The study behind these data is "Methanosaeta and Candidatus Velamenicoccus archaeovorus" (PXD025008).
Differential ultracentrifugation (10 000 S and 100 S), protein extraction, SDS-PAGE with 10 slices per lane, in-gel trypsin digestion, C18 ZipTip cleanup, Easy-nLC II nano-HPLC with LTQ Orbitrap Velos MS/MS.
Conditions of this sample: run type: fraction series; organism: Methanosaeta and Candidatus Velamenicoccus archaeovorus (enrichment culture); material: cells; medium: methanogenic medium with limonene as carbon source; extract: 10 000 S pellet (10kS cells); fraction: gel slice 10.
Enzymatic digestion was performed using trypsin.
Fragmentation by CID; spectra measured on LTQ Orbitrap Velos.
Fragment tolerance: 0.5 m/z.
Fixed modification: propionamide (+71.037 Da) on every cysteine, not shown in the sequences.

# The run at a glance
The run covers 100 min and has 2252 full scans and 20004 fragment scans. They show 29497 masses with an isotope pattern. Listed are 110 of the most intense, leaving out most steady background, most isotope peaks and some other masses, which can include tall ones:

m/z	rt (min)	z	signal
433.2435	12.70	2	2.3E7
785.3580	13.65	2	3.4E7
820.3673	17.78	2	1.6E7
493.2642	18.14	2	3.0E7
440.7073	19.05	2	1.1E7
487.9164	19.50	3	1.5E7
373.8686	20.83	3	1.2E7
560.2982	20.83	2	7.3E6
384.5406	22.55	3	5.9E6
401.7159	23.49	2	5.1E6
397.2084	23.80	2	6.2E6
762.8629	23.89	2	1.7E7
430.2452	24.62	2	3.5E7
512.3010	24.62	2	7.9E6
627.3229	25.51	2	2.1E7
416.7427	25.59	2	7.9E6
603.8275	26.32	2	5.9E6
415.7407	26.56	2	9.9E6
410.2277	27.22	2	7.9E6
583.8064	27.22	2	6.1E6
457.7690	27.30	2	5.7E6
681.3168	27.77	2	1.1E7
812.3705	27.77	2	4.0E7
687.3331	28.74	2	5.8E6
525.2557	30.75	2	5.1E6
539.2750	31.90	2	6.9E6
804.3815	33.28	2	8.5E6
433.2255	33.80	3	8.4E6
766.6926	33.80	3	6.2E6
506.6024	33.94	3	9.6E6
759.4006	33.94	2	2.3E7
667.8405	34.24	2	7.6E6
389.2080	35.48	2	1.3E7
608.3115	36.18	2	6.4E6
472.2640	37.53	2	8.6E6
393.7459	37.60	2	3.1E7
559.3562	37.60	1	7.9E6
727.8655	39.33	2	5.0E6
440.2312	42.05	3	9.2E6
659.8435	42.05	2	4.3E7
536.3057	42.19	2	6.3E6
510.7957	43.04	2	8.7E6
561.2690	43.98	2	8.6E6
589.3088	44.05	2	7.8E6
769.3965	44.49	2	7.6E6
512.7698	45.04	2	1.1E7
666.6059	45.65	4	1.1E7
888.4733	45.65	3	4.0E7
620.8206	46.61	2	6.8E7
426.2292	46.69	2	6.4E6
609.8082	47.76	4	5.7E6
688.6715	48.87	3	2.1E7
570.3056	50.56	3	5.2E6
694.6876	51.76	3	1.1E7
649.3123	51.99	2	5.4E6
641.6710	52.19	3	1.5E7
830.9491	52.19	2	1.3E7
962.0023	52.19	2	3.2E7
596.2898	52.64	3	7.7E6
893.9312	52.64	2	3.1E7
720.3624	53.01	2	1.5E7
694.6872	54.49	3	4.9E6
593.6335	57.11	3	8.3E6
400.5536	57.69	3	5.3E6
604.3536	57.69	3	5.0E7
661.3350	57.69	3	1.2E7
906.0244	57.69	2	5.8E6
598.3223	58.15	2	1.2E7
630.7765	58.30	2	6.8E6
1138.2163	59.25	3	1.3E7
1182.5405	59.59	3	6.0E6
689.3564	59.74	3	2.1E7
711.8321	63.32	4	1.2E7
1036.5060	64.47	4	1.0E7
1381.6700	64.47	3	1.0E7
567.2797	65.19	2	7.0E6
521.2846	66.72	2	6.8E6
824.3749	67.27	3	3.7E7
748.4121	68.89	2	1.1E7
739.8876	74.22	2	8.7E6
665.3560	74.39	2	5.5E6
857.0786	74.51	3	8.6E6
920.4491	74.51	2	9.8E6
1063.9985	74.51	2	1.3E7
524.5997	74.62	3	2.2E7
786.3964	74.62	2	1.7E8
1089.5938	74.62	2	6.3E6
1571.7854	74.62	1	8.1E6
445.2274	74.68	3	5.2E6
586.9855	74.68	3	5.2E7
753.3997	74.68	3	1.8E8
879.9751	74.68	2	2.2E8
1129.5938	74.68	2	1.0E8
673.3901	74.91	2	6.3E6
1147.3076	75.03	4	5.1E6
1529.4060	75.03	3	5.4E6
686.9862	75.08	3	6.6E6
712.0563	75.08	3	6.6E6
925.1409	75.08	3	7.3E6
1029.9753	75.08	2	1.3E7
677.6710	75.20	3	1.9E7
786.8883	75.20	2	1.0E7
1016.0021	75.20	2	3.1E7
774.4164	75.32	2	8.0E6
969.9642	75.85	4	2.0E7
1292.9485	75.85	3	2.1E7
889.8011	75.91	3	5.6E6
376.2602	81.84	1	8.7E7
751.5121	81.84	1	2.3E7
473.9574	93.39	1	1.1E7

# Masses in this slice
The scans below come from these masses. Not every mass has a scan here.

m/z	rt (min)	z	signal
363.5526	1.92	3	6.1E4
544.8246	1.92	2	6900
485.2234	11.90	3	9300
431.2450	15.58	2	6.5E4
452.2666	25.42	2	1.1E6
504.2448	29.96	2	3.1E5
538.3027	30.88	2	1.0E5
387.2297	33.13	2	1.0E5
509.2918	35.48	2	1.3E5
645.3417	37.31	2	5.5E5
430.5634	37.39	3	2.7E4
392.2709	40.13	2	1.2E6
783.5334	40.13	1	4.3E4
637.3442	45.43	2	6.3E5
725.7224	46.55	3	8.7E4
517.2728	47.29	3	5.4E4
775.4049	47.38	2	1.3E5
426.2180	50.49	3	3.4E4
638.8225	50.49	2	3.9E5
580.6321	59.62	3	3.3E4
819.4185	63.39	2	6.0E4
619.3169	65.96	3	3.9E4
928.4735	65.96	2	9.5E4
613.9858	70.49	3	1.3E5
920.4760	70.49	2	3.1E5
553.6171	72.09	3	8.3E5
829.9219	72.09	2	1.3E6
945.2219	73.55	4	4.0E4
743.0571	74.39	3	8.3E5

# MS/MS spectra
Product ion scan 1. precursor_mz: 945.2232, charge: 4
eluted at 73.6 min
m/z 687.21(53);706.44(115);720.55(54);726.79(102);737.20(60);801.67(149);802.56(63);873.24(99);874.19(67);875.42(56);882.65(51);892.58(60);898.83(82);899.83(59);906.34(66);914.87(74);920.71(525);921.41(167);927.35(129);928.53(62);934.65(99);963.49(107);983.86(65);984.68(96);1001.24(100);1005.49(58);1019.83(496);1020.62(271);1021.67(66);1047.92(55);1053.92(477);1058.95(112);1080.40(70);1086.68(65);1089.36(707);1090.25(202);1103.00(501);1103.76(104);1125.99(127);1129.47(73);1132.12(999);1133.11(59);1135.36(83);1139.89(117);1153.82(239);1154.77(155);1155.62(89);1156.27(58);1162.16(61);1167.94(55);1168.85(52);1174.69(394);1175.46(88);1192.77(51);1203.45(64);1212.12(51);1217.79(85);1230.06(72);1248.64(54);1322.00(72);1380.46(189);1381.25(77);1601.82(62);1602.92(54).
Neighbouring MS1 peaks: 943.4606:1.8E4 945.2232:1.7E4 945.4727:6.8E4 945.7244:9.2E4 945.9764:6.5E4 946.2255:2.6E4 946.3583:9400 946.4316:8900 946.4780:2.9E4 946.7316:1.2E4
Proposed peptide: AGEGASFTGLKPAGEVEPIVAEADKAFDAGSVTELTDK
Match probability: 98%
Peak identities:
m/z 687.21(53) ?;706.44(115) y6;720.55(54) ?;726.79(102) y21 3+;737.20(60) ?;801.67(149) b17 2+;802.56(63) ?;873.24(99) ?;874.19(67) ?;875.42(56) ?;882.65(51) ?;892.58(60) y8;898.83(82) ?;899.83(59) ?;906.34(66) ?;914.87(74) ?;920.71(525) y27 3+;921.41(167) ?;927.35(129) ?;928.53(62) ?;934.65(99) y18 2+;963.49(107) y28 3+;983.86(65) ?;984.68(96) ?;1001.24(100) y29 3+;1005.49(58) ?;1019.83(496) b11 or y30 3+;1020.62(271) ?;1021.67(66) ?;1047.92(55) ?;1053.92(477) y31 3+;1058.95(112) b33 3+;1080.40(70) ?;1086.68(65) ?;1089.36(707) y21 2+;1090.25(202) ?;1103.00(501) y32 3+;1103.76(104) ?;1125.99(127) ?;1129.47(73) ?;1132.12(999) ?;1133.11(59) ?;1135.36(83) ?;1139.89(117) ?;1153.82(239) y22 2+;1154.77(155) ?;1155.62(89) ?;1156.27(58) ?;1162.16(61) ?;1167.94(55) ?;1168.85(52) ?;1174.69(394) y35 3+;1175.46(88) ?;1192.77(51) ?;1203.45(64) y23 2+;1212.12(51) ?;1217.79(85) ?;1230.06(72) ?;1248.64(54) b26 2+;1322.00(72) ?;1380.46(189) y27 2+;1381.25(77) ?;1601.82(62) b17;1602.92(54) b17 iso1.

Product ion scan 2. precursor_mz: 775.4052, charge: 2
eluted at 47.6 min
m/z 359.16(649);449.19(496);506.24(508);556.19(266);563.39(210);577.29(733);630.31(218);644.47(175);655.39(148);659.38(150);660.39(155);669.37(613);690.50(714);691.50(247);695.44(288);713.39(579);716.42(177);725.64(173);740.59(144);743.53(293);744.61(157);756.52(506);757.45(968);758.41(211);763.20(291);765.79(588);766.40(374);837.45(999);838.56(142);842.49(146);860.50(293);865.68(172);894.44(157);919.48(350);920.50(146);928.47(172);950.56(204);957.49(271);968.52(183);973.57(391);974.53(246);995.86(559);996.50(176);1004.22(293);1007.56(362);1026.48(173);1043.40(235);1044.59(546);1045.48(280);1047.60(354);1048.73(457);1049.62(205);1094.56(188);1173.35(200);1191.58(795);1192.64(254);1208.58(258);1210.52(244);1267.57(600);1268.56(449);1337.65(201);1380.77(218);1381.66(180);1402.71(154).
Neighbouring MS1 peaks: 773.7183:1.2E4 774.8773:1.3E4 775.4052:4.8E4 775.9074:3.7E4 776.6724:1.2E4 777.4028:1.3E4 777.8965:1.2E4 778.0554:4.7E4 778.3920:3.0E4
Proposed peptide: VIEGGSGLFIAM[Oxidation]PSR
Match probability: 99%
Peak identities:
m/z 359.16(649) y3;449.19(496) ?;506.24(508) y4;556.19(266) ?;563.39(210) ?;577.29(733) y5;630.31(218) ?;644.47(175) ?;655.39(148) ?;659.38(150) ?;660.39(155) ?;669.37(613) y13 2+;690.50(714) y6;691.50(247) y6 iso1;695.44(288) b8-H2O;713.39(579) b8;716.42(177) ?;725.64(173) ?;740.59(144) ?;743.53(293) ?;744.61(157) ?;756.52(506) ?;757.45(968) ?;758.41(211) ?;763.20(291) ?;765.79(588) ?;766.40(374) prec-H2O 2+;837.45(999) y7;838.56(142) y7 iso1;842.49(146) b9-H2O;860.50(293) b9;865.68(172) ?;894.44(157) ?;919.48(350) ?;920.50(146) ?;928.47(172) ?;950.56(204) y8;957.49(271) ?;968.52(183) ?;973.57(391) b10;974.53(246) b10 iso1;995.86(559) ?;996.50(176) ?;1004.22(293) ?;1007.56(362) y9;1026.48(173) b11-H2O;1043.40(235) ?;1044.59(546) b11;1045.48(280) b11 iso1;1047.60(354) ?;1048.73(457) ?;1049.62(205) ?;1094.56(188) y10;1173.35(200) ?;1191.58(795) b12;1192.64(254) b12 iso1;1208.58(258) y12;1210.52(244) ?;1267.57(600) ?;1268.56(449) ?;1337.65(201) y13;1380.77(218) ?;1381.66(180) ?;1402.71(154) ?.

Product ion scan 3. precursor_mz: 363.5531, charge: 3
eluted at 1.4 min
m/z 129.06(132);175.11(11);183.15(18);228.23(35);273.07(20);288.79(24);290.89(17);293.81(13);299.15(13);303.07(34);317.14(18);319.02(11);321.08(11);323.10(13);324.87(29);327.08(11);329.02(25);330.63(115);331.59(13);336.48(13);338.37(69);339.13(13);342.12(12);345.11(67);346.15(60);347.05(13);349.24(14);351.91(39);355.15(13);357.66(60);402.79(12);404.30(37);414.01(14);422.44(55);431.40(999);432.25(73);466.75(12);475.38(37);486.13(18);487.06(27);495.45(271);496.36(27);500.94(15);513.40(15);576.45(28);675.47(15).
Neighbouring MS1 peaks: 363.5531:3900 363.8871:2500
Proposed peptide: VKGEVTATKR
Match probability: 99%
Peak identities:
m/z 129.06(132) ?;175.11(11) ?;183.15(18) ?;228.23(35) b2;273.07(20) ?;288.79(24) y5 2+;290.89(17) ?;293.81(13) ?;299.15(13) ?;303.07(34) ?;317.14(18) ?;319.02(11) ?;321.08(11) ?;323.10(13) ?;324.87(29) ?;327.08(11) ?;329.02(25) ?;330.63(115) y9 3+;331.59(13) ?;336.48(13) ?;338.37(69) y6 2+;339.13(13) ?;342.12(12) ?;345.11(67) ?;346.15(60) ?;347.05(13) ?;349.24(14) ?;351.91(39) ?;355.15(13) ?;357.66(60) ?;402.79(12) ?;404.30(37) y3;414.01(14) ?;422.44(55) y8-H2O 2+;431.40(999) y8 2+;432.25(73) ?;466.75(12) ?;475.38(37) y4;486.13(18) ?;487.06(27) ?;495.45(271) y9 2+;496.36(27) ?;500.94(15) ?;513.40(15) ?;576.45(28) y5;675.47(15) ?.

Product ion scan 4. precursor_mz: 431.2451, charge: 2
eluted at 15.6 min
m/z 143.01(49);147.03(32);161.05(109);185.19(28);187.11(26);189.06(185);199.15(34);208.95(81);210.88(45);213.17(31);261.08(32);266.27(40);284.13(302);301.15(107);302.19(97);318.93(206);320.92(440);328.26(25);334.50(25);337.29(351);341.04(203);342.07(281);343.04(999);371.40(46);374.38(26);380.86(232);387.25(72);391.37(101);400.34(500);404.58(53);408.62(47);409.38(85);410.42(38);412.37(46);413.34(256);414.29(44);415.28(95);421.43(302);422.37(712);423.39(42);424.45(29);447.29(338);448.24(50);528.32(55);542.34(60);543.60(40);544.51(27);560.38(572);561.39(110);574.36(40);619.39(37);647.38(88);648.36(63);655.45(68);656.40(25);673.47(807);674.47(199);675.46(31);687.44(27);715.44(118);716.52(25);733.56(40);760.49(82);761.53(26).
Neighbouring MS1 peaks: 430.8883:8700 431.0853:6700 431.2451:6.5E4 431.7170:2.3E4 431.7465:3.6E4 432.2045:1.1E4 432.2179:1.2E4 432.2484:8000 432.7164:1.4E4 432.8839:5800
Proposed peptide: TSLIYHK
Match probability: 99%
Peak identities:
m/z 143.01(49) ?;147.03(32) ?;161.05(109) a2;185.19(28) ?;187.11(26) ?;189.06(185) b2;199.15(34) ?;208.95(81) ?;210.88(45) ?;213.17(31) ?;261.08(32) ?;266.27(40) y2-H2O;284.13(302) y2;301.15(107) ?;302.19(97) b3;318.93(206) ?;320.92(440) ?;328.26(25) ?;334.50(25) ?;337.29(351) y5 2+;341.04(203) ?;342.07(281) ?;343.04(999) ?;371.40(46) ?;374.38(26) ?;380.86(232) y6 2+;387.25(72) a4;391.37(101) ?;400.34(500) ?;404.58(53) ?;408.62(47) ?;409.38(85) ?;410.42(38) ?;412.37(46) ?;413.34(256) ?;414.29(44) ?;415.28(95) b4;421.43(302) ?;422.37(712) prec-H2O 2+;423.39(42) ?;424.45(29) ?;447.29(338) y3;448.24(50) y3 iso1;528.32(55) ?;542.34(60) y4-H2O;543.60(40) ?;544.51(27) ?;560.38(572) y4;561.39(110) y4 iso1;574.36(40) ?;619.39(37) ?;647.38(88) ?;648.36(63) ?;655.45(68) y5-H2O;656.40(25) ?;673.47(807) y5;674.47(199) y5 iso1;675.46(31) ?;687.44(27) a6;715.44(118) b6;716.52(25) b6 iso1;733.56(40) ?;760.49(82) y6;761.53(26) y6 iso1.

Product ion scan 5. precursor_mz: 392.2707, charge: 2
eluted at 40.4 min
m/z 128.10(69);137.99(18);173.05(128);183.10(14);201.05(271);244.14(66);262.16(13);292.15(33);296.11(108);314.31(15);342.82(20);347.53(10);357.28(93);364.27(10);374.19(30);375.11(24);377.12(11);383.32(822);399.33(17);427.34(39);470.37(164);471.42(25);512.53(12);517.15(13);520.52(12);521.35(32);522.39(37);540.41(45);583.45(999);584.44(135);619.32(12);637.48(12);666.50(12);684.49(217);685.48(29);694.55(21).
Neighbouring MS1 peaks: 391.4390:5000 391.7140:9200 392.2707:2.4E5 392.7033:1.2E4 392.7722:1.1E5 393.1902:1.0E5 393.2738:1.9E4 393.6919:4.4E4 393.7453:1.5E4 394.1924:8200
Proposed peptide: VTLLLPK
Match probability: 95%
Peak identities:
m/z 128.10(69) ?;137.99(18) ?;173.05(128) a2;183.10(14) ?;201.05(271) b2;244.14(66) y2;262.16(13) ?;292.15(33) y5 2+;296.11(108) b3-H2O;314.31(15) ?;342.82(20) ?;347.53(10) ?;357.28(93) y3;364.27(10) ?;374.19(30) ?;375.11(24) ?;377.12(11) ?;383.32(822) prec-H2O 2+;399.33(17) ?;427.34(39) b4;470.37(164) y4;471.42(25) y4 iso1;512.53(12) ?;517.15(13) ?;520.52(12) ?;521.35(32) ?;522.39(37) b5-H2O;540.41(45) b5;583.45(999) y5;584.44(135) y5 iso1;619.32(12) ?;637.48(12) b6;666.50(12) ?;684.49(217) y6;685.48(29) y6 iso1;694.55(21) ?.

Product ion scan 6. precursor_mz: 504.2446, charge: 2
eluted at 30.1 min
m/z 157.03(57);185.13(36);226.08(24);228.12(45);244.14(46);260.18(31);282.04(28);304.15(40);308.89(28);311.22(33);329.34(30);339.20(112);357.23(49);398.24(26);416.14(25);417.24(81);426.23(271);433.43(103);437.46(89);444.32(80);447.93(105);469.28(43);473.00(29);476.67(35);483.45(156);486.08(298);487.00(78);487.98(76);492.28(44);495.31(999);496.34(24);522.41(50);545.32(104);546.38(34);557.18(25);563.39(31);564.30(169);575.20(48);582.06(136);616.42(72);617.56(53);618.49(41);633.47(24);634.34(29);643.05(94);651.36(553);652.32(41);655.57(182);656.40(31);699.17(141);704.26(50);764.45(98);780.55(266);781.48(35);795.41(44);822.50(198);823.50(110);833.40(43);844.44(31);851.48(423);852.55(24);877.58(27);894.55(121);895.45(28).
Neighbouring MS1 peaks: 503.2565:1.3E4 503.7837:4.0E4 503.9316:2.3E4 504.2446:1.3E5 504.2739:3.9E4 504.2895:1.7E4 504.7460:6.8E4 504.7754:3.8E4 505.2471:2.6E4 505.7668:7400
Proposed peptide: GVSLSMEER
Match probability: 99%
Peak identities:
m/z 157.03(57) ?;185.13(36) ?;226.08(24) ?;228.12(45) ?;244.14(46) b3;260.18(31) ?;282.04(28) ?;304.15(40) y2;308.89(28) ?;311.22(33) ?;329.34(30) a4;339.20(112) b4-H2O;357.23(49) b4;398.24(26) ?;416.14(25) ?;417.24(81) ?;426.23(271) y7 2+ or b5-H2O;433.43(103) y3;437.46(89) ?;444.32(80) b5;447.93(105) ?;469.28(43) ?;473.00(29) ?;476.67(35) ?;483.45(156) ?;486.08(298) ?;487.00(78) ?;487.98(76) ?;492.28(44) ?;495.31(999) prec-H2O 2+;496.34(24) ?;522.41(50) ?;545.32(104) ?;546.38(34) ?;557.18(25) ?;563.39(31) ?;564.30(169) y4;575.20(48) ?;582.06(136) ?;616.42(72) ?;617.56(53) ?;618.49(41) ?;633.47(24) ?;634.34(29) y5-NH3;643.05(94) ?;651.36(553) y5;652.32(41) y5 iso1;655.57(182) ?;656.40(31) ?;699.17(141) ?;704.26(50) ?;764.45(98) y6;780.55(266) ?;781.48(35) ?;795.41(44) ?;822.50(198) ?;823.50(110) ?;833.40(43) b8;844.44(31) ?;851.48(423) y7;852.55(24) y7 iso1;877.58(27) ?;894.55(121) ?;895.45(28) ?.

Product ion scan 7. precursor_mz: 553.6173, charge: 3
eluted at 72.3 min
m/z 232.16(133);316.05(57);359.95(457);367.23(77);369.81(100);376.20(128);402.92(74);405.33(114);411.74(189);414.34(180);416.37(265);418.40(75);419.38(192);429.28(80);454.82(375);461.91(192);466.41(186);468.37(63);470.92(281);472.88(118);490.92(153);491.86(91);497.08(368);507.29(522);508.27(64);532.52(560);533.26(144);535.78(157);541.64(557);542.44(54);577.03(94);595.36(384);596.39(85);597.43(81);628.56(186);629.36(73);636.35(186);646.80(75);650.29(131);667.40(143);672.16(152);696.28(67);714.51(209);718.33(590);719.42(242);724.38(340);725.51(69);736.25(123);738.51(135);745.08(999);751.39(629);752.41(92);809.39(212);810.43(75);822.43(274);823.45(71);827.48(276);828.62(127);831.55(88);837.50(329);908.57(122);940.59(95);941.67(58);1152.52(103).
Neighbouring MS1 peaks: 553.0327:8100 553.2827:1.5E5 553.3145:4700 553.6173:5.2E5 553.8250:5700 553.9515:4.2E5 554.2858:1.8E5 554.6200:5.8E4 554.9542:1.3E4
Proposed peptide: VAPVVEEIADEFQGR
Match probability: 99%
Peak identities:
m/z 232.16(133) y2;316.05(57) ?;359.95(457) ?;367.23(77) b4;369.81(100) ?;376.20(128) y6 2+;402.92(74) y7-H2O 2+;405.33(114) ?;411.74(189) y7 2+;414.34(180) ?;416.37(265) ?;418.40(75) ?;419.38(192) b8 2+;429.28(80) ?;454.82(375) b9 2+;461.91(192) ?;466.41(186) b5;468.37(63) y8 2+;470.92(281) ?;472.88(118) ?;490.92(153) ?;491.86(91) ?;497.08(368) ?;507.29(522) y4;508.27(64) y4 iso1;532.52(560) y9 2+;533.26(144) ?;535.78(157) ?;541.64(557) ?;542.44(54) ?;577.03(94) b11 2+;595.36(384) b6;596.39(85) b6 iso1;597.43(81) ?;628.56(186) ?;629.36(73) ?;636.35(186) y5;646.80(75) y11 2+;650.29(131) b12 2+;667.40(143) ?;672.16(152) ?;696.28(67) y12 2+;714.51(209) b13 2+;718.33(590) ?;719.42(242) ?;724.38(340) b7;725.51(69) b7 iso1;736.25(123) ?;738.51(135) ?;745.08(999) y13 2+;751.39(629) y6;752.41(92) y6 iso1;809.39(212) ?;810.43(75) ?;822.43(274) y7;823.45(71) y7 iso1;827.48(276) ?;828.62(127) ?;831.55(88) ?;837.50(329) b8;908.57(122) b9;940.59(95) ?;941.67(58) ?;1152.52(103) b11.

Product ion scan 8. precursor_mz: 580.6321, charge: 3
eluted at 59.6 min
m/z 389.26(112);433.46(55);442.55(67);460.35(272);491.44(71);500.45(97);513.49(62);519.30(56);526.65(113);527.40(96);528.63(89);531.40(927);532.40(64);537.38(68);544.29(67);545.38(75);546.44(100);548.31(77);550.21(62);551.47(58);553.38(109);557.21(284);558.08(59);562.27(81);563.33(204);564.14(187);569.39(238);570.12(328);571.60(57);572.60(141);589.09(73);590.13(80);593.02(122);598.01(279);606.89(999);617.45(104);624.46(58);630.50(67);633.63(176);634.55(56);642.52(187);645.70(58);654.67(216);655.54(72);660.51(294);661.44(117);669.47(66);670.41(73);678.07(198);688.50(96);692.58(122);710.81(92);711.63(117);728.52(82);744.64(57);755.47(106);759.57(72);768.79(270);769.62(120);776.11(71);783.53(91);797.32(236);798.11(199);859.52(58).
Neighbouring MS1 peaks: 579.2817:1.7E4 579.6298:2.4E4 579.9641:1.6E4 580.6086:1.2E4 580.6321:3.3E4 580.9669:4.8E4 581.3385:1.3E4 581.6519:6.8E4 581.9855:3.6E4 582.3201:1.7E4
Proposed peptide: FGDLESGKFVN[Deamidated]GILDK
Match probability: 98%
Peak identities:
m/z 389.26(112) ?;433.46(55) ?;442.55(67) ?;460.35(272) ?;491.44(71) b9 2+;500.45(97) ?;513.49(62) ?;519.30(56) ?;526.65(113) ?;527.40(96) ?;528.63(89) ?;531.40(927) ?;532.40(64) ?;537.38(68) ?;544.29(67) b5-H2O;545.38(75) y5;546.44(100) y10 2+;548.31(77) ?;550.21(62) ?;551.47(58) ?;553.38(109) ?;557.21(284) ?;558.08(59) ?;562.27(81) b5;563.33(204) ?;564.14(187) ?;569.39(238) ?;570.12(328) ?;571.60(57) ?;572.60(141) ?;589.09(73) ?;590.13(80) ?;593.02(122) ?;598.01(279) ?;606.89(999) ?;617.45(104) ?;624.46(58) ?;630.50(67) ?;633.63(176) ?;634.55(56) ?;642.52(187) ?;645.70(58) ?;654.67(216) y12 2+;655.54(72) ?;660.51(294) y6;661.44(117) y6 iso1;669.47(66) ?;670.41(73) ?;678.07(198) ?;688.50(96) ?;692.58(122) ?;710.81(92) y13 2+;711.63(117) ?;728.52(82) ?;744.64(57) ?;755.47(106) ?;759.57(72) ?;768.79(270) ?;769.62(120) ?;776.11(71) ?;783.53(91) ?;797.32(236) b15 2+ or y15 2+;798.11(199) ?;859.52(58) ?.

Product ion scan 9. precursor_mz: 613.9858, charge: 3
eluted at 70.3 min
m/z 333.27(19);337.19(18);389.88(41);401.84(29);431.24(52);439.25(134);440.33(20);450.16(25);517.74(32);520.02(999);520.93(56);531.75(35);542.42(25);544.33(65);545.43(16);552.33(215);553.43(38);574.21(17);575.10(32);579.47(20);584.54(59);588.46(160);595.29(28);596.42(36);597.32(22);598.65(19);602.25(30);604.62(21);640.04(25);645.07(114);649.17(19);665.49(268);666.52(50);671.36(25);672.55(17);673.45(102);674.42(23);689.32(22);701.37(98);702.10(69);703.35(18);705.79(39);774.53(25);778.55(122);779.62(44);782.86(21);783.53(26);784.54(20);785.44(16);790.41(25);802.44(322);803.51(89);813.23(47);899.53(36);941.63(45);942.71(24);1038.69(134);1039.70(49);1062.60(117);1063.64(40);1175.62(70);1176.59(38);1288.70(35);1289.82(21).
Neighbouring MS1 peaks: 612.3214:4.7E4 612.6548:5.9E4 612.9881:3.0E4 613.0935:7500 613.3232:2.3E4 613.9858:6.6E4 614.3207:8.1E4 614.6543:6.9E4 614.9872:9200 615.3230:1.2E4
Proposed peptide: MEAVIEEPYILIYEK
Match probability: 99%
Peak identities:
m/z 333.27(19) ?;337.19(18) ?;389.88(41) y6 2+;401.84(29) b7 2+;431.24(52) b4;439.25(134) y3;440.33(20) y3 iso1;450.16(25) ?;517.74(32) ?;520.02(999) y8 2+;520.93(56) ?;531.75(35) ?;542.42(25) ?;544.33(65) b5;545.43(16) b5 iso1;552.33(215) y4;553.43(38) y4 iso1;574.21(17) ?;575.10(32) ?;579.47(20) ?;584.54(59) y9 2+;588.46(160) b10 2+;595.29(28) ?;596.42(36) ?;597.32(22) ?;598.65(19) ?;602.25(30) ?;604.62(21) ?;640.04(25) ?;645.07(114) b11 2+;649.17(19) ?;665.49(268) y5;666.52(50) y5 iso1;671.36(25) ?;672.55(17) ?;673.45(102) b6;674.42(23) b6 iso1;689.32(22) ?;701.37(98) b12 2+;702.10(69) ?;703.35(18) ?;705.79(39) ?;774.53(25) ?;778.55(122) y6;779.62(44) y6 iso1;782.86(21) ?;783.53(26) ?;784.54(20) ?;785.44(16) ?;790.41(25) y13 2+;802.44(322) b7;803.51(89) b7 iso1;813.23(47) ?;899.53(36) b8;941.63(45) y7;942.71(24) y7 iso1;1038.69(134) y8;1039.70(49) y8 iso1;1062.60(117) b9;1063.64(40) b9 iso1;1175.62(70) b10;1176.59(38) b10 iso1;1288.70(35) b11;1289.82(21) b11 iso1.

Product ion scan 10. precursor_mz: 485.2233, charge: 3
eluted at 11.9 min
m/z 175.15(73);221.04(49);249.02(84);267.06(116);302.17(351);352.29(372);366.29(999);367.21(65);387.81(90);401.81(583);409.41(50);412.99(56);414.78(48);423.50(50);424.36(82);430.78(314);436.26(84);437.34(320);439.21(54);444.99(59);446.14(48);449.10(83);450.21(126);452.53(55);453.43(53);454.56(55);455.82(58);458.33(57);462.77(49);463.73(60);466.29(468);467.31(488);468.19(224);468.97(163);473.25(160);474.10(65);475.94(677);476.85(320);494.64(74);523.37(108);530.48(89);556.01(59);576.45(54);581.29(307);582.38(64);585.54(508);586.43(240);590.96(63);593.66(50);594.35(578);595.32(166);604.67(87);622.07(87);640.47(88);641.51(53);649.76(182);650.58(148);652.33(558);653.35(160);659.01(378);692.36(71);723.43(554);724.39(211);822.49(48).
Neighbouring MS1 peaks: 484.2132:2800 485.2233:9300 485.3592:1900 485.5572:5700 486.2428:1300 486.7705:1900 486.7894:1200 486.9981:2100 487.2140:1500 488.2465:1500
Proposed peptide: HEQGAAHAADGYAR
Match probability: 99%
Peak identities:
m/z 175.15(73) y1;221.04(49) ?;249.02(84) ?;267.06(116) b2;302.17(351) ?;352.29(372) ?;366.29(999) b7 2+;367.21(65) ?;387.81(90) ?;401.81(583) b8 2+;409.41(50) ?;412.99(56) ?;414.78(48) ?;423.50(50) ?;424.36(82) ?;430.78(314) y8 2+;436.26(84) ?;437.34(320) b9 2+;439.21(54) ?;444.99(59) ?;446.14(48) ?;449.10(83) ?;450.21(126) ?;452.53(55) ?;453.43(53) ?;454.56(55) ?;455.82(58) ?;458.33(57) ?;462.77(49) ?;463.73(60) ?;466.29(468) y4;467.31(488) ?;468.19(224) ?;468.97(163) ?;473.25(160) ?;474.10(65) ?;475.94(677) ?;476.85(320) ?;494.64(74) ?;523.37(108) b11 2+ or b5;530.48(89) y11 2+;556.01(59) ?;576.45(54) ?;581.29(307) y5;582.38(64) y5 iso1;585.54(508) ?;586.43(240) ?;590.96(63) ?;593.66(50) ?;594.35(578) b6 or y12 2+;595.32(166) ?;604.67(87) b12 2+;622.07(87) ?;640.47(88) b13 2+;641.51(53) ?;649.76(182) ?;650.58(148) ?;652.33(558) y6;653.35(160) y6 iso1;659.01(378) y13 2+;692.36(71) ?;723.43(554) y7;724.39(211) y7 iso1;822.49(48) ?.

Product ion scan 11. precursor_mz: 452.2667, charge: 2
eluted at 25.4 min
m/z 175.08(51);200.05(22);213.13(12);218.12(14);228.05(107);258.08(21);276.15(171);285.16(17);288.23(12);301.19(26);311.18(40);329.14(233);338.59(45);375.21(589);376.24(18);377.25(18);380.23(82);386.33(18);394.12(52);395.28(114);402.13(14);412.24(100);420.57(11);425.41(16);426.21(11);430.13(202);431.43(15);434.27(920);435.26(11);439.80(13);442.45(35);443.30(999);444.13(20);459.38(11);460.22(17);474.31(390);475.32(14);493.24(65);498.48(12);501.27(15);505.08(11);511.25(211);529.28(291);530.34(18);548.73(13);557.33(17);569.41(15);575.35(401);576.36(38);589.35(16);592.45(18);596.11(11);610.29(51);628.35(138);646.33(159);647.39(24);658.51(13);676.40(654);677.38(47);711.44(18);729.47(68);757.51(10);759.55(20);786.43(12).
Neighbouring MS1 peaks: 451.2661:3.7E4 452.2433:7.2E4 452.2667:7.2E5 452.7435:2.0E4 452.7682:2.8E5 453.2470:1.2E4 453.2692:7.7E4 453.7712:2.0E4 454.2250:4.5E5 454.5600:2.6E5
Proposed peptide: GGITTVVTR
Match probability: 99%
Peak identities:
m/z 175.08(51) y1;200.05(22) a3;213.13(12) ?;218.12(14) ?;228.05(107) b3;258.08(21) y2-H2O;276.15(171) y2;285.16(17) ?;288.23(12) ?;301.19(26) a4;311.18(40) b4-H2O;329.14(233) b4;338.59(45) y6 2+;375.21(589) y3;376.24(18) y3 iso1;377.25(18) ?;380.23(82) ?;386.33(18) ?;394.12(52) ?;395.28(114) y7 2+;402.13(14) ?;412.24(100) b5-H2O;420.57(11) ?;425.41(16) ?;426.21(11) ?;430.13(202) b5;431.43(15) ?;434.27(920) ?;435.26(11) ?;439.80(13) ?;442.45(35) ?;443.30(999) prec-H2O 2+;444.13(20) ?;459.38(11) ?;460.22(17) ?;474.31(390) y4;475.32(14) y4 iso1;493.24(65) ?;498.48(12) ?;501.27(15) ?;505.08(11) ?;511.25(211) b6-H2O;529.28(291) b6;530.34(18) b6 iso1;548.73(13) ?;557.33(17) ?;569.41(15) ?;575.35(401) y5;576.36(38) y5 iso1;589.35(16) ?;592.45(18) ?;596.11(11) ?;610.29(51) b7-H2O;628.35(138) b7;646.33(159) ?;647.39(24) ?;658.51(13) ?;676.40(654) y6;677.38(47) y6 iso1;711.44(18) ?;729.47(68) b8;757.51(10) ?;759.55(20) ?;786.43(12) ?.

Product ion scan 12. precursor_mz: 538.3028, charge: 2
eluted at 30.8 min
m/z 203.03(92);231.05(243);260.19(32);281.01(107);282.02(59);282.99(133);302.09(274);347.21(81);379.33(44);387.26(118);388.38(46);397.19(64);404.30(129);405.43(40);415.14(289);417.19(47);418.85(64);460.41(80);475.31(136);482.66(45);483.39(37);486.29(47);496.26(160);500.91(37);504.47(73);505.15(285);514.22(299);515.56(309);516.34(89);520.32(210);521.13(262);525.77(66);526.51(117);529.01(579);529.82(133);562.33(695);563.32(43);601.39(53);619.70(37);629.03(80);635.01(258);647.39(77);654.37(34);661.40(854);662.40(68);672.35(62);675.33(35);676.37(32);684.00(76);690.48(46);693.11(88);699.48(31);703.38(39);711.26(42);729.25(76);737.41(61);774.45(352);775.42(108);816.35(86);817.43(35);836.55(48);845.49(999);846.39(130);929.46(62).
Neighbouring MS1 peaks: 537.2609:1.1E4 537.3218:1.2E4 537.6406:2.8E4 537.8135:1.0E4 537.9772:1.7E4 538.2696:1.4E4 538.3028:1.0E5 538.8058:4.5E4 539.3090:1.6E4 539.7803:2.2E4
Proposed peptide: TEALVSAGSLK
Match probability: 99%
Peak identities:
m/z 203.03(92) a2;231.05(243) b2;260.19(32) y2;281.01(107) ?;282.02(59) ?;282.99(133) ?;302.09(274) b3;347.21(81) y3;379.33(44) ?;387.26(118) a4 or y4-NH3;388.38(46) ?;397.19(64) b4-H2O;404.30(129) y4;405.43(40) y4 iso1;415.14(289) b4;417.19(47) ?;418.85(64) ?;460.41(80) ?;475.31(136) y5;482.66(45) ?;483.39(37) ?;486.29(47) a5;496.26(160) b5-H2O;500.91(37) ?;504.47(73) ?;505.15(285) ?;514.22(299) b5;515.56(309) ?;516.34(89) ?;520.32(210) ?;521.13(262) ?;525.77(66) ?;526.51(117) ?;529.01(579) prec-H2O 2+;529.82(133) ?;562.33(695) y6;563.32(43) y6 iso1;601.39(53) b6;619.70(37) ?;629.03(80) ?;635.01(258) ?;647.39(77) ?;654.37(34) b7-H2O;661.40(854) y7;662.40(68) y7 iso1;672.35(62) b7;675.33(35) ?;676.37(32) ?;684.00(76) ?;690.48(46) ?;693.11(88) ?;699.48(31) ?;703.38(39) ?;711.26(42) b8-H2O;729.25(76) b8;737.41(61) ?;774.45(352) y8;775.42(108) y8 iso1;816.35(86) b9;817.43(35) b9 iso1;836.55(48) ?;845.49(999) y9;846.39(130) y9 iso1;929.46(62) b10.

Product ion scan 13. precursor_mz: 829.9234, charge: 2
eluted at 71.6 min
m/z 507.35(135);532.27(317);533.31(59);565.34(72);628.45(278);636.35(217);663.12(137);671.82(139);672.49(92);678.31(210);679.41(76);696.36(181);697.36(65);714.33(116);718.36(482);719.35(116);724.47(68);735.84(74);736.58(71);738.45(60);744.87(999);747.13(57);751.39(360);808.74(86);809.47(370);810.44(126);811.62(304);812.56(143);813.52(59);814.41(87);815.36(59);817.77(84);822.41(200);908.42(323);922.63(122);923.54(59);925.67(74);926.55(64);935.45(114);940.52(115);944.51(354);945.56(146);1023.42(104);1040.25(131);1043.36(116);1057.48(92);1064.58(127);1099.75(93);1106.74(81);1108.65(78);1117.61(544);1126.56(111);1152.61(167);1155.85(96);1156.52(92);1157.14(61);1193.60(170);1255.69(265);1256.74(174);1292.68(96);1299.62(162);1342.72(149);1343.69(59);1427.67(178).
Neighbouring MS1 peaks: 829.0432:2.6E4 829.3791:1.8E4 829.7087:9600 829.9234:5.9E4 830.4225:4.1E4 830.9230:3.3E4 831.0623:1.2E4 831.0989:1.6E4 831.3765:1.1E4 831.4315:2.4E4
Same neutral mass as scan 7, at another charge. The peaks in common include scan 7's b7, b9, b11, y4, y5, y6, y7 and y13 2+.
Proposed peptide: VAPVVEEIADEFQGR
Match probability: 99%
Peak identities:
m/z 507.35(135) y4;532.27(317) ?;533.31(59) ?;565.34(72) ?;628.45(278) ?;636.35(217) y5;663.12(137) ?;671.82(139) ?;672.49(92) ?;678.31(210) ?;679.41(76) ?;696.36(181) y12 2+ or a7;697.36(65) ?;714.33(116) ?;718.36(482) ?;719.35(116) ?;724.47(68) b7;735.84(74) ?;736.58(71) ?;738.45(60) ?;744.87(999) y13 2+;747.13(57) ?;751.39(360) y6;808.74(86) ?;809.47(370) ?;810.44(126) ?;811.62(304) ?;812.56(143) ?;813.52(59) ?;814.41(87) ?;815.36(59) ?;817.77(84) ?;822.41(200) y7;908.42(323) b9;922.63(122) ?;923.54(59) ?;925.67(74) ?;926.55(64) ?;935.45(114) y8;940.52(115) ?;944.51(354) ?;945.56(146) ?;1023.42(104) b10;1040.25(131) ?;1043.36(116) ?;1057.48(92) ?;1064.58(127) y9;1099.75(93) ?;1106.74(81) ?;1108.65(78) ?;1117.61(544) ?;1126.56(111) ?;1152.61(167) b11;1155.85(96) ?;1156.52(92) ?;1157.14(61) ?;1193.60(170) y10;1255.69(265) ?;1256.74(174) ?;1292.68(96) y11;1299.62(162) b12;1342.72(149) ?;1343.69(59) ?;1427.67(178) b13.

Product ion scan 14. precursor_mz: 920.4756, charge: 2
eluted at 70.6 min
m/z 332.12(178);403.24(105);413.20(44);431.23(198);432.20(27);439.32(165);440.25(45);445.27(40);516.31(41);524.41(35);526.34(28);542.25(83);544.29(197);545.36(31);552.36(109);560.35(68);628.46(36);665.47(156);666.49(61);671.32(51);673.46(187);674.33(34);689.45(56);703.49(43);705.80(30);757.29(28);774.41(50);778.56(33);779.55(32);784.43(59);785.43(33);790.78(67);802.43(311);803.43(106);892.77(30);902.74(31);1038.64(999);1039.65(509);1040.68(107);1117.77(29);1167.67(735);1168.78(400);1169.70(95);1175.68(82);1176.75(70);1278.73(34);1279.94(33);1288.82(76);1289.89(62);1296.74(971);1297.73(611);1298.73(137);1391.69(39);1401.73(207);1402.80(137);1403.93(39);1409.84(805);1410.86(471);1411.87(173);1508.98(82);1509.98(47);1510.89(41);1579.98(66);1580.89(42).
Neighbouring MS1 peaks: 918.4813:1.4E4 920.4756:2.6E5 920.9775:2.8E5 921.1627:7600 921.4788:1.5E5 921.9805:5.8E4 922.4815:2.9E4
The same neutral mass as scan 9, at another charge and at about the same time. Recurring here: that scan's b7, b10, b11, y3, y4, y5, y6 and y8.
Proposed peptide: MEAVIEEPYILIYEK
Match probability: 99%
Peak identities:
m/z 332.12(178) b3;403.24(105) a4;413.20(44) b4-H2O;431.23(198) b4;432.20(27) b4 iso1;439.32(165) y3;440.25(45) y3 iso1;445.27(40) ?;516.31(41) a5;524.41(35) ?;526.34(28) b5-H2O;542.25(83) ?;544.29(197) b5;545.36(31) b5 iso1;552.36(109) y4;560.35(68) ?;628.46(36) ?;665.47(156) y5;666.49(61) y5 iso1;671.32(51) ?;673.46(187) b6;674.33(34) b6 iso1;689.45(56) ?;703.49(43) ?;705.80(30) ?;757.29(28) ?;774.41(50) a7;778.56(33) y6;779.55(32) ?;784.43(59) b7-H2O;785.43(33) ?;790.78(67) ?;802.43(311) b7;803.43(106) b7 iso1;892.77(30) ?;902.74(31) ?;1038.64(999) y8;1039.65(509) y8 iso1;1040.68(107) ?;1117.77(29) ?;1167.67(735) y9;1168.78(400) y9 iso1;1169.70(95) ?;1175.68(82) b10;1176.75(70) b10 iso1;1278.73(34) y10-H2O;1279.94(33) ?;1288.82(76) b11;1289.89(62) b11 iso1;1296.74(971) y10;1297.73(611) y10 iso1;1298.73(137) ?;1391.69(39) ?;1401.73(207) b12;1402.80(137) b12 iso1;1403.93(39) ?;1409.84(805) y11;1410.86(471) y11 iso1;1411.87(173) ?;1508.98(82) y12;1509.98(47) y12 iso1;1510.89(41) ?;1579.98(66) y13;1580.89(42) y13 iso1.

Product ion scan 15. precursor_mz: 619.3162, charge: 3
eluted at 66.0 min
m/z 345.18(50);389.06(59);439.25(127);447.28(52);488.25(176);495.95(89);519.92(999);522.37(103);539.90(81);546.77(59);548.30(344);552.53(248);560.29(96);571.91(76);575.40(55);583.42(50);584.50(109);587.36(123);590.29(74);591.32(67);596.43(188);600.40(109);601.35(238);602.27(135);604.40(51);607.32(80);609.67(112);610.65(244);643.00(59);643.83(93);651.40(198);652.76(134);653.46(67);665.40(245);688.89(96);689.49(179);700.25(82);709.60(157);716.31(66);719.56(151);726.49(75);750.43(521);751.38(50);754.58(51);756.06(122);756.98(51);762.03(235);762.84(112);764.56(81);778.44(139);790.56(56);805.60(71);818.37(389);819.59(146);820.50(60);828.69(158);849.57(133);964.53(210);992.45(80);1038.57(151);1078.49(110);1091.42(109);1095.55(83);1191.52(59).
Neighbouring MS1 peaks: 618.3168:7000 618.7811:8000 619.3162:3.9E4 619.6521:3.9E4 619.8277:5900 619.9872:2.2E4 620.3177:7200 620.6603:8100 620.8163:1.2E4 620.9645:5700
Compared with scan 14, the neutral mass is about 15.99 Da heavier. Recurring here: scan 14's y3, y5, y6 and y8. Moved by the same mass: scan 14's b4 to 447.28, b5 to 560.29, b7 to 818.37, b10 to 1191.52.
Proposed peptide: M[Oxidation]EAVIEEPYILIYEK
Match probability: 99%
Peak identities:
m/z 345.18(50) b6 2+;389.06(59) ?;439.25(127) y3;447.28(52) b4;488.25(176) ?;495.95(89) ?;519.92(999) y8 2+;522.37(103) ?;539.90(81) b9 2+;546.77(59) ?;548.30(344) ?;552.53(248) ?;560.29(96) b5;571.91(76) ?;575.40(55) y9-H2O 2+;583.42(50) ?;584.50(109) y9 2+;587.36(123) b10-H2O 2+;590.29(74) ?;591.32(67) ?;596.43(188) b10 2+;600.40(109) ?;601.35(238) ?;602.27(135) ?;604.40(51) ?;607.32(80) ?;609.67(112) ?;610.65(244) ?;643.00(59) ?;643.83(93) b11-H2O 2+;651.40(198) ?;652.76(134) b11 2+;653.46(67) ?;665.40(245) y5;688.89(96) ?;689.49(179) ?;700.25(82) ?;709.60(157) b12 2+;716.31(66) ?;719.56(151) ?;726.49(75) ?;750.43(521) ?;751.38(50) ?;754.58(51) ?;756.06(122) ?;756.98(51) ?;762.03(235) ?;762.84(112) ?;764.56(81) ?;778.44(139) y6;790.56(56) y13 2+;805.60(71) ?;818.37(389) b7;819.59(146) ?;820.50(60) ?;828.69(158) ?;849.57(133) ?;964.53(210) ?;992.45(80) ?;1038.57(151) y8;1078.49(110) b9;1091.42(109) ?;1095.55(83) ?;1191.52(59) b10.

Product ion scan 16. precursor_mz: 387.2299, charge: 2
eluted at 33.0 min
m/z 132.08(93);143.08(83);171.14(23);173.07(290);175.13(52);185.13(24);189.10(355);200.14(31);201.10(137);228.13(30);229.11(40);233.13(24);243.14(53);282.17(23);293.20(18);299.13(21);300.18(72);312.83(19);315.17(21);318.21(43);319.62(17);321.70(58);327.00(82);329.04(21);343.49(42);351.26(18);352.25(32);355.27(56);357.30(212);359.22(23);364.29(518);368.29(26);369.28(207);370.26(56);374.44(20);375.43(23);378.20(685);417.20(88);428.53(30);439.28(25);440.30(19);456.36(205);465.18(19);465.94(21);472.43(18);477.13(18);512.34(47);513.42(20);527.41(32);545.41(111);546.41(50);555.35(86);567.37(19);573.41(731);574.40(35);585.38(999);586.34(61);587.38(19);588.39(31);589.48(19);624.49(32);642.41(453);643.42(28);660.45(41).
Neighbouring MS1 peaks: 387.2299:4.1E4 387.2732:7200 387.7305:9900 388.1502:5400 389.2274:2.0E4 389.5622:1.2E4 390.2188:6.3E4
Proposed peptide: SLRVEGL
Match probability: 99%
Peak identities:
m/z 132.08(93) y1;143.08(83) ?;171.14(23) y2-H2O;173.07(290) a2;175.13(52) ?;185.13(24) ?;189.10(355) y2;200.14(31) ?;201.10(137) b2;228.13(30) ?;229.11(40) ?;233.13(24) ?;243.14(53) ?;282.17(23) ?;293.20(18) ?;299.13(21) ?;300.18(72) y3-H2O;312.83(19) ?;315.17(21) ?;318.21(43) y3;319.62(17) ?;321.70(58) ?;327.00(82) ?;329.04(21) ?;343.49(42) ?;351.26(18) ?;352.25(32) ?;355.27(56) ?;357.30(212) b3;359.22(23) ?;364.29(518) ?;368.29(26) ?;369.28(207) ?;370.26(56) ?;374.44(20) ?;375.43(23) ?;378.20(685) prec-H2O 2+;417.20(88) y4;428.53(30) ?;439.28(25) b4-NH3;440.30(19) ?;456.36(205) b4;465.18(19) ?;465.94(21) ?;472.43(18) ?;477.13(18) ?;512.34(47) ?;513.42(20) ?;527.41(32) ?;545.41(111) ?;546.41(50) ?;555.35(86) y5-H2O;567.37(19) ?;573.41(731) y5;574.40(35) y5 iso1;585.38(999) b5;586.34(61) b5 iso1;587.38(19) ?;588.39(31) ?;589.48(19) ?;624.49(32) ?;642.41(453) b6;643.42(28) b6 iso1;660.45(41) ?.

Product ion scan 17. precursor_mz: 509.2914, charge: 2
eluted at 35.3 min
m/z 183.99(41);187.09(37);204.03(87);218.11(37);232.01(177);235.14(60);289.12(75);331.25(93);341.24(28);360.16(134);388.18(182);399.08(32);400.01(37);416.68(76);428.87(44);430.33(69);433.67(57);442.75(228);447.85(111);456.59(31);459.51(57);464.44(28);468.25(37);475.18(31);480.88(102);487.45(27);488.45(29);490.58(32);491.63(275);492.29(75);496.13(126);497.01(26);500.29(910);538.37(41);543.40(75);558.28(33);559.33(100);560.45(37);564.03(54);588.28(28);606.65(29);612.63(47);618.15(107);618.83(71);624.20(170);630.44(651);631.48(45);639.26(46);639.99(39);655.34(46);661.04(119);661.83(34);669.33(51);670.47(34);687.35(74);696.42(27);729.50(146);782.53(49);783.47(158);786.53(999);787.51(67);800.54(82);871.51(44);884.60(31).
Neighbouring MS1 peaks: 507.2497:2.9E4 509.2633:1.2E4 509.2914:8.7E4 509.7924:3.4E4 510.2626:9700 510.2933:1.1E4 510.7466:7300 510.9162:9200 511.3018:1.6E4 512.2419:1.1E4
Proposed peptide: GCGVSLVIAK
Match probability: 99%
Peak identities:
m/z 183.99(41) ?;187.09(37) ?;204.03(87) a2;218.11(37) y2;232.01(177) b2;235.14(60) ?;289.12(75) b3;331.25(93) y3;341.24(28) ?;360.16(134) a4;388.18(182) b4;399.08(32) ?;400.01(37) ?;416.68(76) ?;428.87(44) ?;430.33(69) y4;433.67(57) ?;442.75(228) ?;447.85(111) ?;456.59(31) ?;459.51(57) ?;464.44(28) ?;468.25(37) ?;475.18(31) b5;480.88(102) y9 2+;487.45(27) ?;488.45(29) ?;490.58(32) ?;491.63(275) ?;492.29(75) ?;496.13(126) ?;497.01(26) ?;500.29(910) prec-H2O 2+;538.37(41) ?;543.40(75) y5;558.28(33) ?;559.33(100) ?;560.45(37) ?;564.03(54) ?;588.28(28) b6;606.65(29) ?;612.63(47) ?;618.15(107) ?;618.83(71) ?;624.20(170) ?;630.44(651) y6;631.48(45) y6 iso1;639.26(46) ?;639.99(39) ?;655.34(46) ?;661.04(119) ?;661.83(34) ?;669.33(51) b7-H2O;670.47(34) ?;687.35(74) b7;696.42(27) ?;729.50(146) y7;782.53(49) b8-H2O;783.47(158) ?;786.53(999) y8;787.51(67) y8 iso1;800.54(82) b8;871.51(44) b9;884.60(31) ?.

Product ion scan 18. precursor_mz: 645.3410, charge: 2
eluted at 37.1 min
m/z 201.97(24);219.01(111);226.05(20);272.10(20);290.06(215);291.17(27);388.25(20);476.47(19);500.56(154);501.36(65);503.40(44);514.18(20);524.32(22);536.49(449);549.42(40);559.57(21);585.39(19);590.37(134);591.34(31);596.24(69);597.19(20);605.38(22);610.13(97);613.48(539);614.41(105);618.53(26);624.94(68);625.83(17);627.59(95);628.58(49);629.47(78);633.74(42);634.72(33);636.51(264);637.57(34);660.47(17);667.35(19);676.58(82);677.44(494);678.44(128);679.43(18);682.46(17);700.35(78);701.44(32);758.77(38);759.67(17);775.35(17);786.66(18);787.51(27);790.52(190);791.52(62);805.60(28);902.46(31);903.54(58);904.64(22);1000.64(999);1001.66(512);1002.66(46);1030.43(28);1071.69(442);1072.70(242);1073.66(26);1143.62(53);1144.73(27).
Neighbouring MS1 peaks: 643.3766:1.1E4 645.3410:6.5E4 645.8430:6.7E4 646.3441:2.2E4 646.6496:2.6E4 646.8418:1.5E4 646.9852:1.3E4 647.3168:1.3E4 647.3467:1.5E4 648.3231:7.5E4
Proposed peptide: AM[Oxidation]APLLSSDQLK
Match probability: 99%
Peak identities:
m/z 201.97(24) ?;219.01(111) b2;226.05(20) ?;272.10(20) b3-H2O;290.06(215) b3;291.17(27) ?;388.25(20) y3;476.47(19) ?;500.56(154) ?;501.36(65) ?;503.40(44) y4;514.18(20) ?;524.32(22) ?;536.49(449) y10 2+;549.42(40) ?;559.57(21) ?;585.39(19) ?;590.37(134) y5;591.34(31) y5 iso1;596.24(69) ?;597.19(20) ?;605.38(22) ?;610.13(97) y11 2+;613.48(539) b6;614.41(105) b6 iso1;618.53(26) ?;624.94(68) ?;625.83(17) ?;627.59(95) ?;628.58(49) ?;629.47(78) ?;633.74(42) ?;634.72(33) ?;636.51(264) prec-H2O 2+;637.57(34) ?;660.47(17) ?;667.35(19) ?;676.58(82) ?;677.44(494) y6;678.44(128) y6 iso1;679.43(18) ?;682.46(17) b7-H2O;700.35(78) b7;701.44(32) b7 iso1;758.77(38) ?;759.67(17) ?;775.35(17) ?;786.66(18) ?;787.51(27) b8;790.52(190) y7;791.52(62) y7 iso1;805.60(28) ?;902.46(31) b9;903.54(58) y8;904.64(22) y8 iso1;1000.64(999) y9;1001.66(512) y9 iso1;1002.66(46) ?;1030.43(28) b10;1071.69(442) y10;1072.70(242) y10 iso1;1073.66(26) ?;1143.62(53) b11;1144.73(27) b11 iso1.

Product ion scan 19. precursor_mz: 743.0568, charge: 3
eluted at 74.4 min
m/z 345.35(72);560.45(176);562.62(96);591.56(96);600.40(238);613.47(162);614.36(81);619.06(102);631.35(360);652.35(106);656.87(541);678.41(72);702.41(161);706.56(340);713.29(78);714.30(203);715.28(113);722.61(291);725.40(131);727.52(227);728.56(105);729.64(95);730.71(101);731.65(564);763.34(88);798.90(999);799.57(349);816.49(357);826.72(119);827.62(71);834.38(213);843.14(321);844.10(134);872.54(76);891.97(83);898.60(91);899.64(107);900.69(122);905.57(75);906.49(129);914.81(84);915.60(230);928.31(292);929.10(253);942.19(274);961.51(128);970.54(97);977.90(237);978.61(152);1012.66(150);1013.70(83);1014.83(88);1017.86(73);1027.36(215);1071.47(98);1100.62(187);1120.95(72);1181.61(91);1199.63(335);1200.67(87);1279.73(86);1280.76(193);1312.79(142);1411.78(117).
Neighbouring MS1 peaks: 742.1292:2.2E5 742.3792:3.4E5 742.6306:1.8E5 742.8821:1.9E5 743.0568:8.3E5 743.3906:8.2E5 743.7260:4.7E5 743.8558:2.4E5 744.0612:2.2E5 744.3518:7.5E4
Proposed peptide: LGDITQEDVEVIVNAANTGLR
Match probability: 99%
Peak identities:
m/z 345.35(72) y3;560.45(176) y5;562.62(96) ?;591.56(96) b11-H2O 2+;600.40(238) b11 2+ or a6;613.47(162) ?;614.36(81) ?;619.06(102) ?;631.35(360) y6;652.35(106) ?;656.87(541) b12 2+;678.41(72) y13 2+;702.41(161) y7;706.56(340) b13 2+;713.29(78) ?;714.30(203) ?;715.28(113) ?;722.61(291) ?;725.40(131) ?;727.52(227) ?;728.56(105) ?;729.64(95) ?;730.71(101) ?;731.65(564) ?;763.34(88) b14 2+;798.90(999) b15 2+;799.57(349) ?;816.49(357) y8;826.72(119) ?;827.62(71) ?;834.38(213) b16 2+;843.14(321) ?;844.10(134) ?;872.54(76) b8;891.97(83) ?;898.60(91) ?;899.64(107) ?;900.69(122) ?;905.57(75) ?;906.49(129) ?;914.81(84) ?;915.60(230) y9;928.31(292) ?;929.10(253) ?;942.19(274) b18 2+;961.51(128) b19-H2O 2+;970.54(97) b19 2+;977.90(237) ?;978.61(152) ?;1012.66(150) ?;1013.70(83) ?;1014.83(88) ?;1017.86(73) ?;1027.36(215) b20 2+;1071.47(98) ?;1100.62(187) b10;1120.95(72) ?;1181.61(91) b11-H2O;1199.63(335) b11;1200.67(87) b11 iso1;1279.73(86) ?;1280.76(193) ?;1312.79(142) b12;1411.78(117) b13.

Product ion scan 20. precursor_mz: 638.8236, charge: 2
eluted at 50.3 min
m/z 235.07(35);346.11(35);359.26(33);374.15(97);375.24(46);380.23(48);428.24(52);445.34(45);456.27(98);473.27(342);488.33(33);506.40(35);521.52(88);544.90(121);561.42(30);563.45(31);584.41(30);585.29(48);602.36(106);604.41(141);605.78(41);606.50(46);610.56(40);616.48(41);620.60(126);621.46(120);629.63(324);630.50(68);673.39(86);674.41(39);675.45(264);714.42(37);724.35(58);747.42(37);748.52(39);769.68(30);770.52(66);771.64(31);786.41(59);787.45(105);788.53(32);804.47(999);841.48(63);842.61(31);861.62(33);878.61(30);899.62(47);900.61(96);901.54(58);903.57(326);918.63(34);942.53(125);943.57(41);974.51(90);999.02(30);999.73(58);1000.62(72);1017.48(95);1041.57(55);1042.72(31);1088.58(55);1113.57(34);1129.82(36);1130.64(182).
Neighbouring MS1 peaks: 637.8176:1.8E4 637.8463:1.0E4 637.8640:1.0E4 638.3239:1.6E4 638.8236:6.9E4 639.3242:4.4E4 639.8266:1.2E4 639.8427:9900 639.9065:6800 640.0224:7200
Proposed peptide: GMNAVEAMNVLK
Match probability: 99%
Peak identities:
m/z 235.07(35) ?;346.11(35) ?;359.26(33) y3;374.15(97) b4;375.24(46) ?;380.23(48) ?;428.24(52) ?;445.34(45) a5;456.27(98) b5-NH3;473.27(342) b5 or y4;488.33(33) ?;506.40(35) ?;521.52(88) ?;544.90(121) y10 2+;561.42(30) ?;563.45(31) ?;584.41(30) ?;585.29(48) b6-NH3;602.36(106) b6;604.41(141) y5;605.78(41) ?;606.50(46) ?;610.56(40) ?;616.48(41) ?;620.60(126) ?;621.46(120) ?;629.63(324) prec-H2O 2+;630.50(68) ?;673.39(86) b7;674.41(39) b7 iso1;675.45(264) y6;714.42(37) ?;724.35(58) ?;747.42(37) ?;748.52(39) ?;769.68(30) ?;770.52(66) ?;771.64(31) ?;786.41(59) ?;787.45(105) y7-NH3 or b8-NH3;788.53(32) ?;804.47(999) y7;841.48(63) ?;842.61(31) ?;861.62(33) ?;878.61(30) ?;899.62(47) ?;900.61(96) ?;901.54(58) ?;903.57(326) y8;918.63(34) ?;942.53(125) ?;943.57(41) ?;974.51(90) y9;999.02(30) ?;999.73(58) ?;1000.62(72) ?;1017.48(95) b10;1041.57(55) ?;1042.72(31) ?;1088.58(55) y10;1113.57(34) b11-NH3;1129.82(36) ?;1130.64(182) b11.

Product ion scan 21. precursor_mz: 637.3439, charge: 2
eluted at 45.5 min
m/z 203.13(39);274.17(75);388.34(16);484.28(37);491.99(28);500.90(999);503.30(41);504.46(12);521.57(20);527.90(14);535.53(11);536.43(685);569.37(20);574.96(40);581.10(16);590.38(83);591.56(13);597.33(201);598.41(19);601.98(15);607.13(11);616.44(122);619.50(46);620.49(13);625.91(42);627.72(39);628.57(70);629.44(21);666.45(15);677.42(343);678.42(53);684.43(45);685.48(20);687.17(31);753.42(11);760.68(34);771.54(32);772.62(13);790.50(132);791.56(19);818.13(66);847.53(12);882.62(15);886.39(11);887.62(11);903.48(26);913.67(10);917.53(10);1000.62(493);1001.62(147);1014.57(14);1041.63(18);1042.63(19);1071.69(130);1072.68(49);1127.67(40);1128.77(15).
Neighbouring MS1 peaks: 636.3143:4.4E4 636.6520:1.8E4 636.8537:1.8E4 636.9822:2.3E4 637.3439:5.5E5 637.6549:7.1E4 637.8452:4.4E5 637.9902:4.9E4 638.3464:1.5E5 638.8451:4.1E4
Compared with scan 18, the neutral mass is about 15.99 Da lighter. The peaks in common include that scan's y4, y5, y6, y7, y8, y9, y10 and y10 2+. Moved by the same mass: scan 18's b2 to 203.13, b3 to 274.17, b6 to 597.33, b7 to 684.43, b8 to 771.54.
Proposed peptide: AMAPLLSSDQLK
Match probability: 99%
Peak identities:
m/z 203.13(39) b2;274.17(75) b3;388.34(16) y3;484.28(37) b5;491.99(28) y9-H2O 2+;500.90(999) y9 2+;503.30(41) y4;504.46(12) y4 iso1;521.57(20) ?;527.90(14) ?;535.53(11) ?;536.43(685) y10 2+;569.37(20) ?;574.96(40) ?;581.10(16) ?;590.38(83) y5;591.56(13) y5 iso1;597.33(201) b6;598.41(19) b6 iso1;601.98(15) ?;607.13(11) ?;616.44(122) ?;619.50(46) ?;620.49(13) ?;625.91(42) ?;627.72(39) ?;628.57(70) prec-H2O 2+;629.44(21) ?;666.45(15) ?;677.42(343) y6;678.42(53) y6 iso1;684.43(45) b7;685.48(20) b7 iso1;687.17(31) ?;753.42(11) ?;760.68(34) ?;771.54(32) b8;772.62(13) b8 iso1;790.50(132) y7;791.56(19) y7 iso1;818.13(66) ?;847.53(12) ?;882.62(15) ?;886.39(11) ?;887.62(11) ?;903.48(26) y8;913.67(10) ?;917.53(10) ?;1000.62(493) y9;1001.62(147) y9 iso1;1014.57(14) b10;1041.63(18) ?;1042.63(19) ?;1071.69(130) y10;1072.68(49) y10 iso1;1127.67(40) b11;1128.77(15) b11 iso1.

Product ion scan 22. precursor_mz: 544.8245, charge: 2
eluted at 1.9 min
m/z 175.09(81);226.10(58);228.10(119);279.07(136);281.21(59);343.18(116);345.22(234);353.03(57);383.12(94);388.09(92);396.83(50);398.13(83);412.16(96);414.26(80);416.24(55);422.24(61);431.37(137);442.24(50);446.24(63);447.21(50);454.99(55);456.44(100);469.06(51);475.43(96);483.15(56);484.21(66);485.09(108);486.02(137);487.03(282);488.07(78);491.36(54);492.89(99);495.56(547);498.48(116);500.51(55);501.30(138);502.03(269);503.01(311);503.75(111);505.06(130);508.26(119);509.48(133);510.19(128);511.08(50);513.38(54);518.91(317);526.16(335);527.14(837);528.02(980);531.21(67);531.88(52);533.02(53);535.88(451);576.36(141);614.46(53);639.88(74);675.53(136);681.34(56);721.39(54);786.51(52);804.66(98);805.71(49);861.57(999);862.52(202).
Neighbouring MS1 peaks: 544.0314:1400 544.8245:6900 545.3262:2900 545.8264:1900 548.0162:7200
The same neutral mass as scan 3, in a different charge state. Recurring here: that scan's b2, y4, y5, y8 2+ and y9 2+.
Proposed peptide: VKGEVTATKR
Match probability: 99%
Peak identities:
m/z 175.09(81) y1;226.10(58) ?;228.10(119) b2;279.07(136) ?;281.21(59) ?;343.18(116) ?;345.22(234) ?;353.03(57) ?;383.12(94) ?;388.09(92) ?;396.83(50) ?;398.13(83) ?;412.16(96) ?;414.26(80) b4;416.24(55) ?;422.24(61) ?;431.37(137) y8 2+;442.24(50) ?;446.24(63) ?;447.21(50) ?;454.99(55) ?;456.44(100) ?;469.06(51) ?;475.43(96) y4;483.15(56) ?;484.21(66) ?;485.09(108) ?;486.02(137) ?;487.03(282) ?;488.07(78) ?;491.36(54) ?;492.89(99) ?;495.56(547) y9 2+;498.48(116) ?;500.51(55) ?;501.30(138) ?;502.03(269) ?;503.01(311) ?;503.75(111) ?;505.06(130) ?;508.26(119) ?;509.48(133) ?;510.19(128) ?;511.08(50) ?;513.38(54) b5;518.91(317) ?;526.16(335) ?;527.14(837) ?;528.02(980) ?;531.21(67) ?;531.88(52) ?;533.02(53) ?;535.88(451) prec-H2O 2+;576.36(141) y5;614.46(53) b6;639.88(74) ?;675.53(136) y6;681.34(56) ?;721.39(54) ?;786.51(52) ?;804.66(98) y7;805.71(49) y7 iso1;861.57(999) y8;862.52(202) y8 iso1.

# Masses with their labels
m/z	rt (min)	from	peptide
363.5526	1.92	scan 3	VKGEVTATKR
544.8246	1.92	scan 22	VKGEVTATKR
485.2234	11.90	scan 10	HEQGAAHAADGYAR
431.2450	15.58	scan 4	TSLIYHK
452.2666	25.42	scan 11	GGITTVVTR
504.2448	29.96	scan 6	GVSLSMEER
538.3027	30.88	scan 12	TEALVSAGSLK
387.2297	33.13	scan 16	SLRVEGL
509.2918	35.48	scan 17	GCGVSLVIAK
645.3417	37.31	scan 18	AM[Oxidation]APLLSSDQLK
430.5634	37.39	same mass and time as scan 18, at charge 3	AM[Oxidation]APLLSSDQLK
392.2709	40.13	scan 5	VTLLLPK
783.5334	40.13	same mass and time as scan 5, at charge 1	VTLLLPK
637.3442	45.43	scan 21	AMAPLLSSDQLK
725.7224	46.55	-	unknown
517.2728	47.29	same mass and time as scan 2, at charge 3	VIEGGSGLFIAM[Oxidation]PSR
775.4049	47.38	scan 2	VIEGGSGLFIAM[Oxidation]PSR
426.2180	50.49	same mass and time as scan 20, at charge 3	GMNAVEAMNVLK
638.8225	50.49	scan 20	GMNAVEAMNVLK
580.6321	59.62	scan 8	FGDLESGKFVN[Deamidated]GILDK
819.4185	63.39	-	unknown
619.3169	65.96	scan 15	M[Oxidation]EAVIEEPYILIYEK
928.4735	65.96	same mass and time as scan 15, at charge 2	M[Oxidation]EAVIEEPYILIYEK
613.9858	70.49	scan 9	MEAVIEEPYILIYEK
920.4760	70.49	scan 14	MEAVIEEPYILIYEK
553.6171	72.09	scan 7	VAPVVEEIADEFQGR
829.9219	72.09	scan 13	VAPVVEEIADEFQGR
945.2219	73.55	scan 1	AGEGASFTGLKPAGEVEPIVAEADKAFDAGSVTELTDK
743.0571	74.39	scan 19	LGDITQEDVEVIVNAANTGLR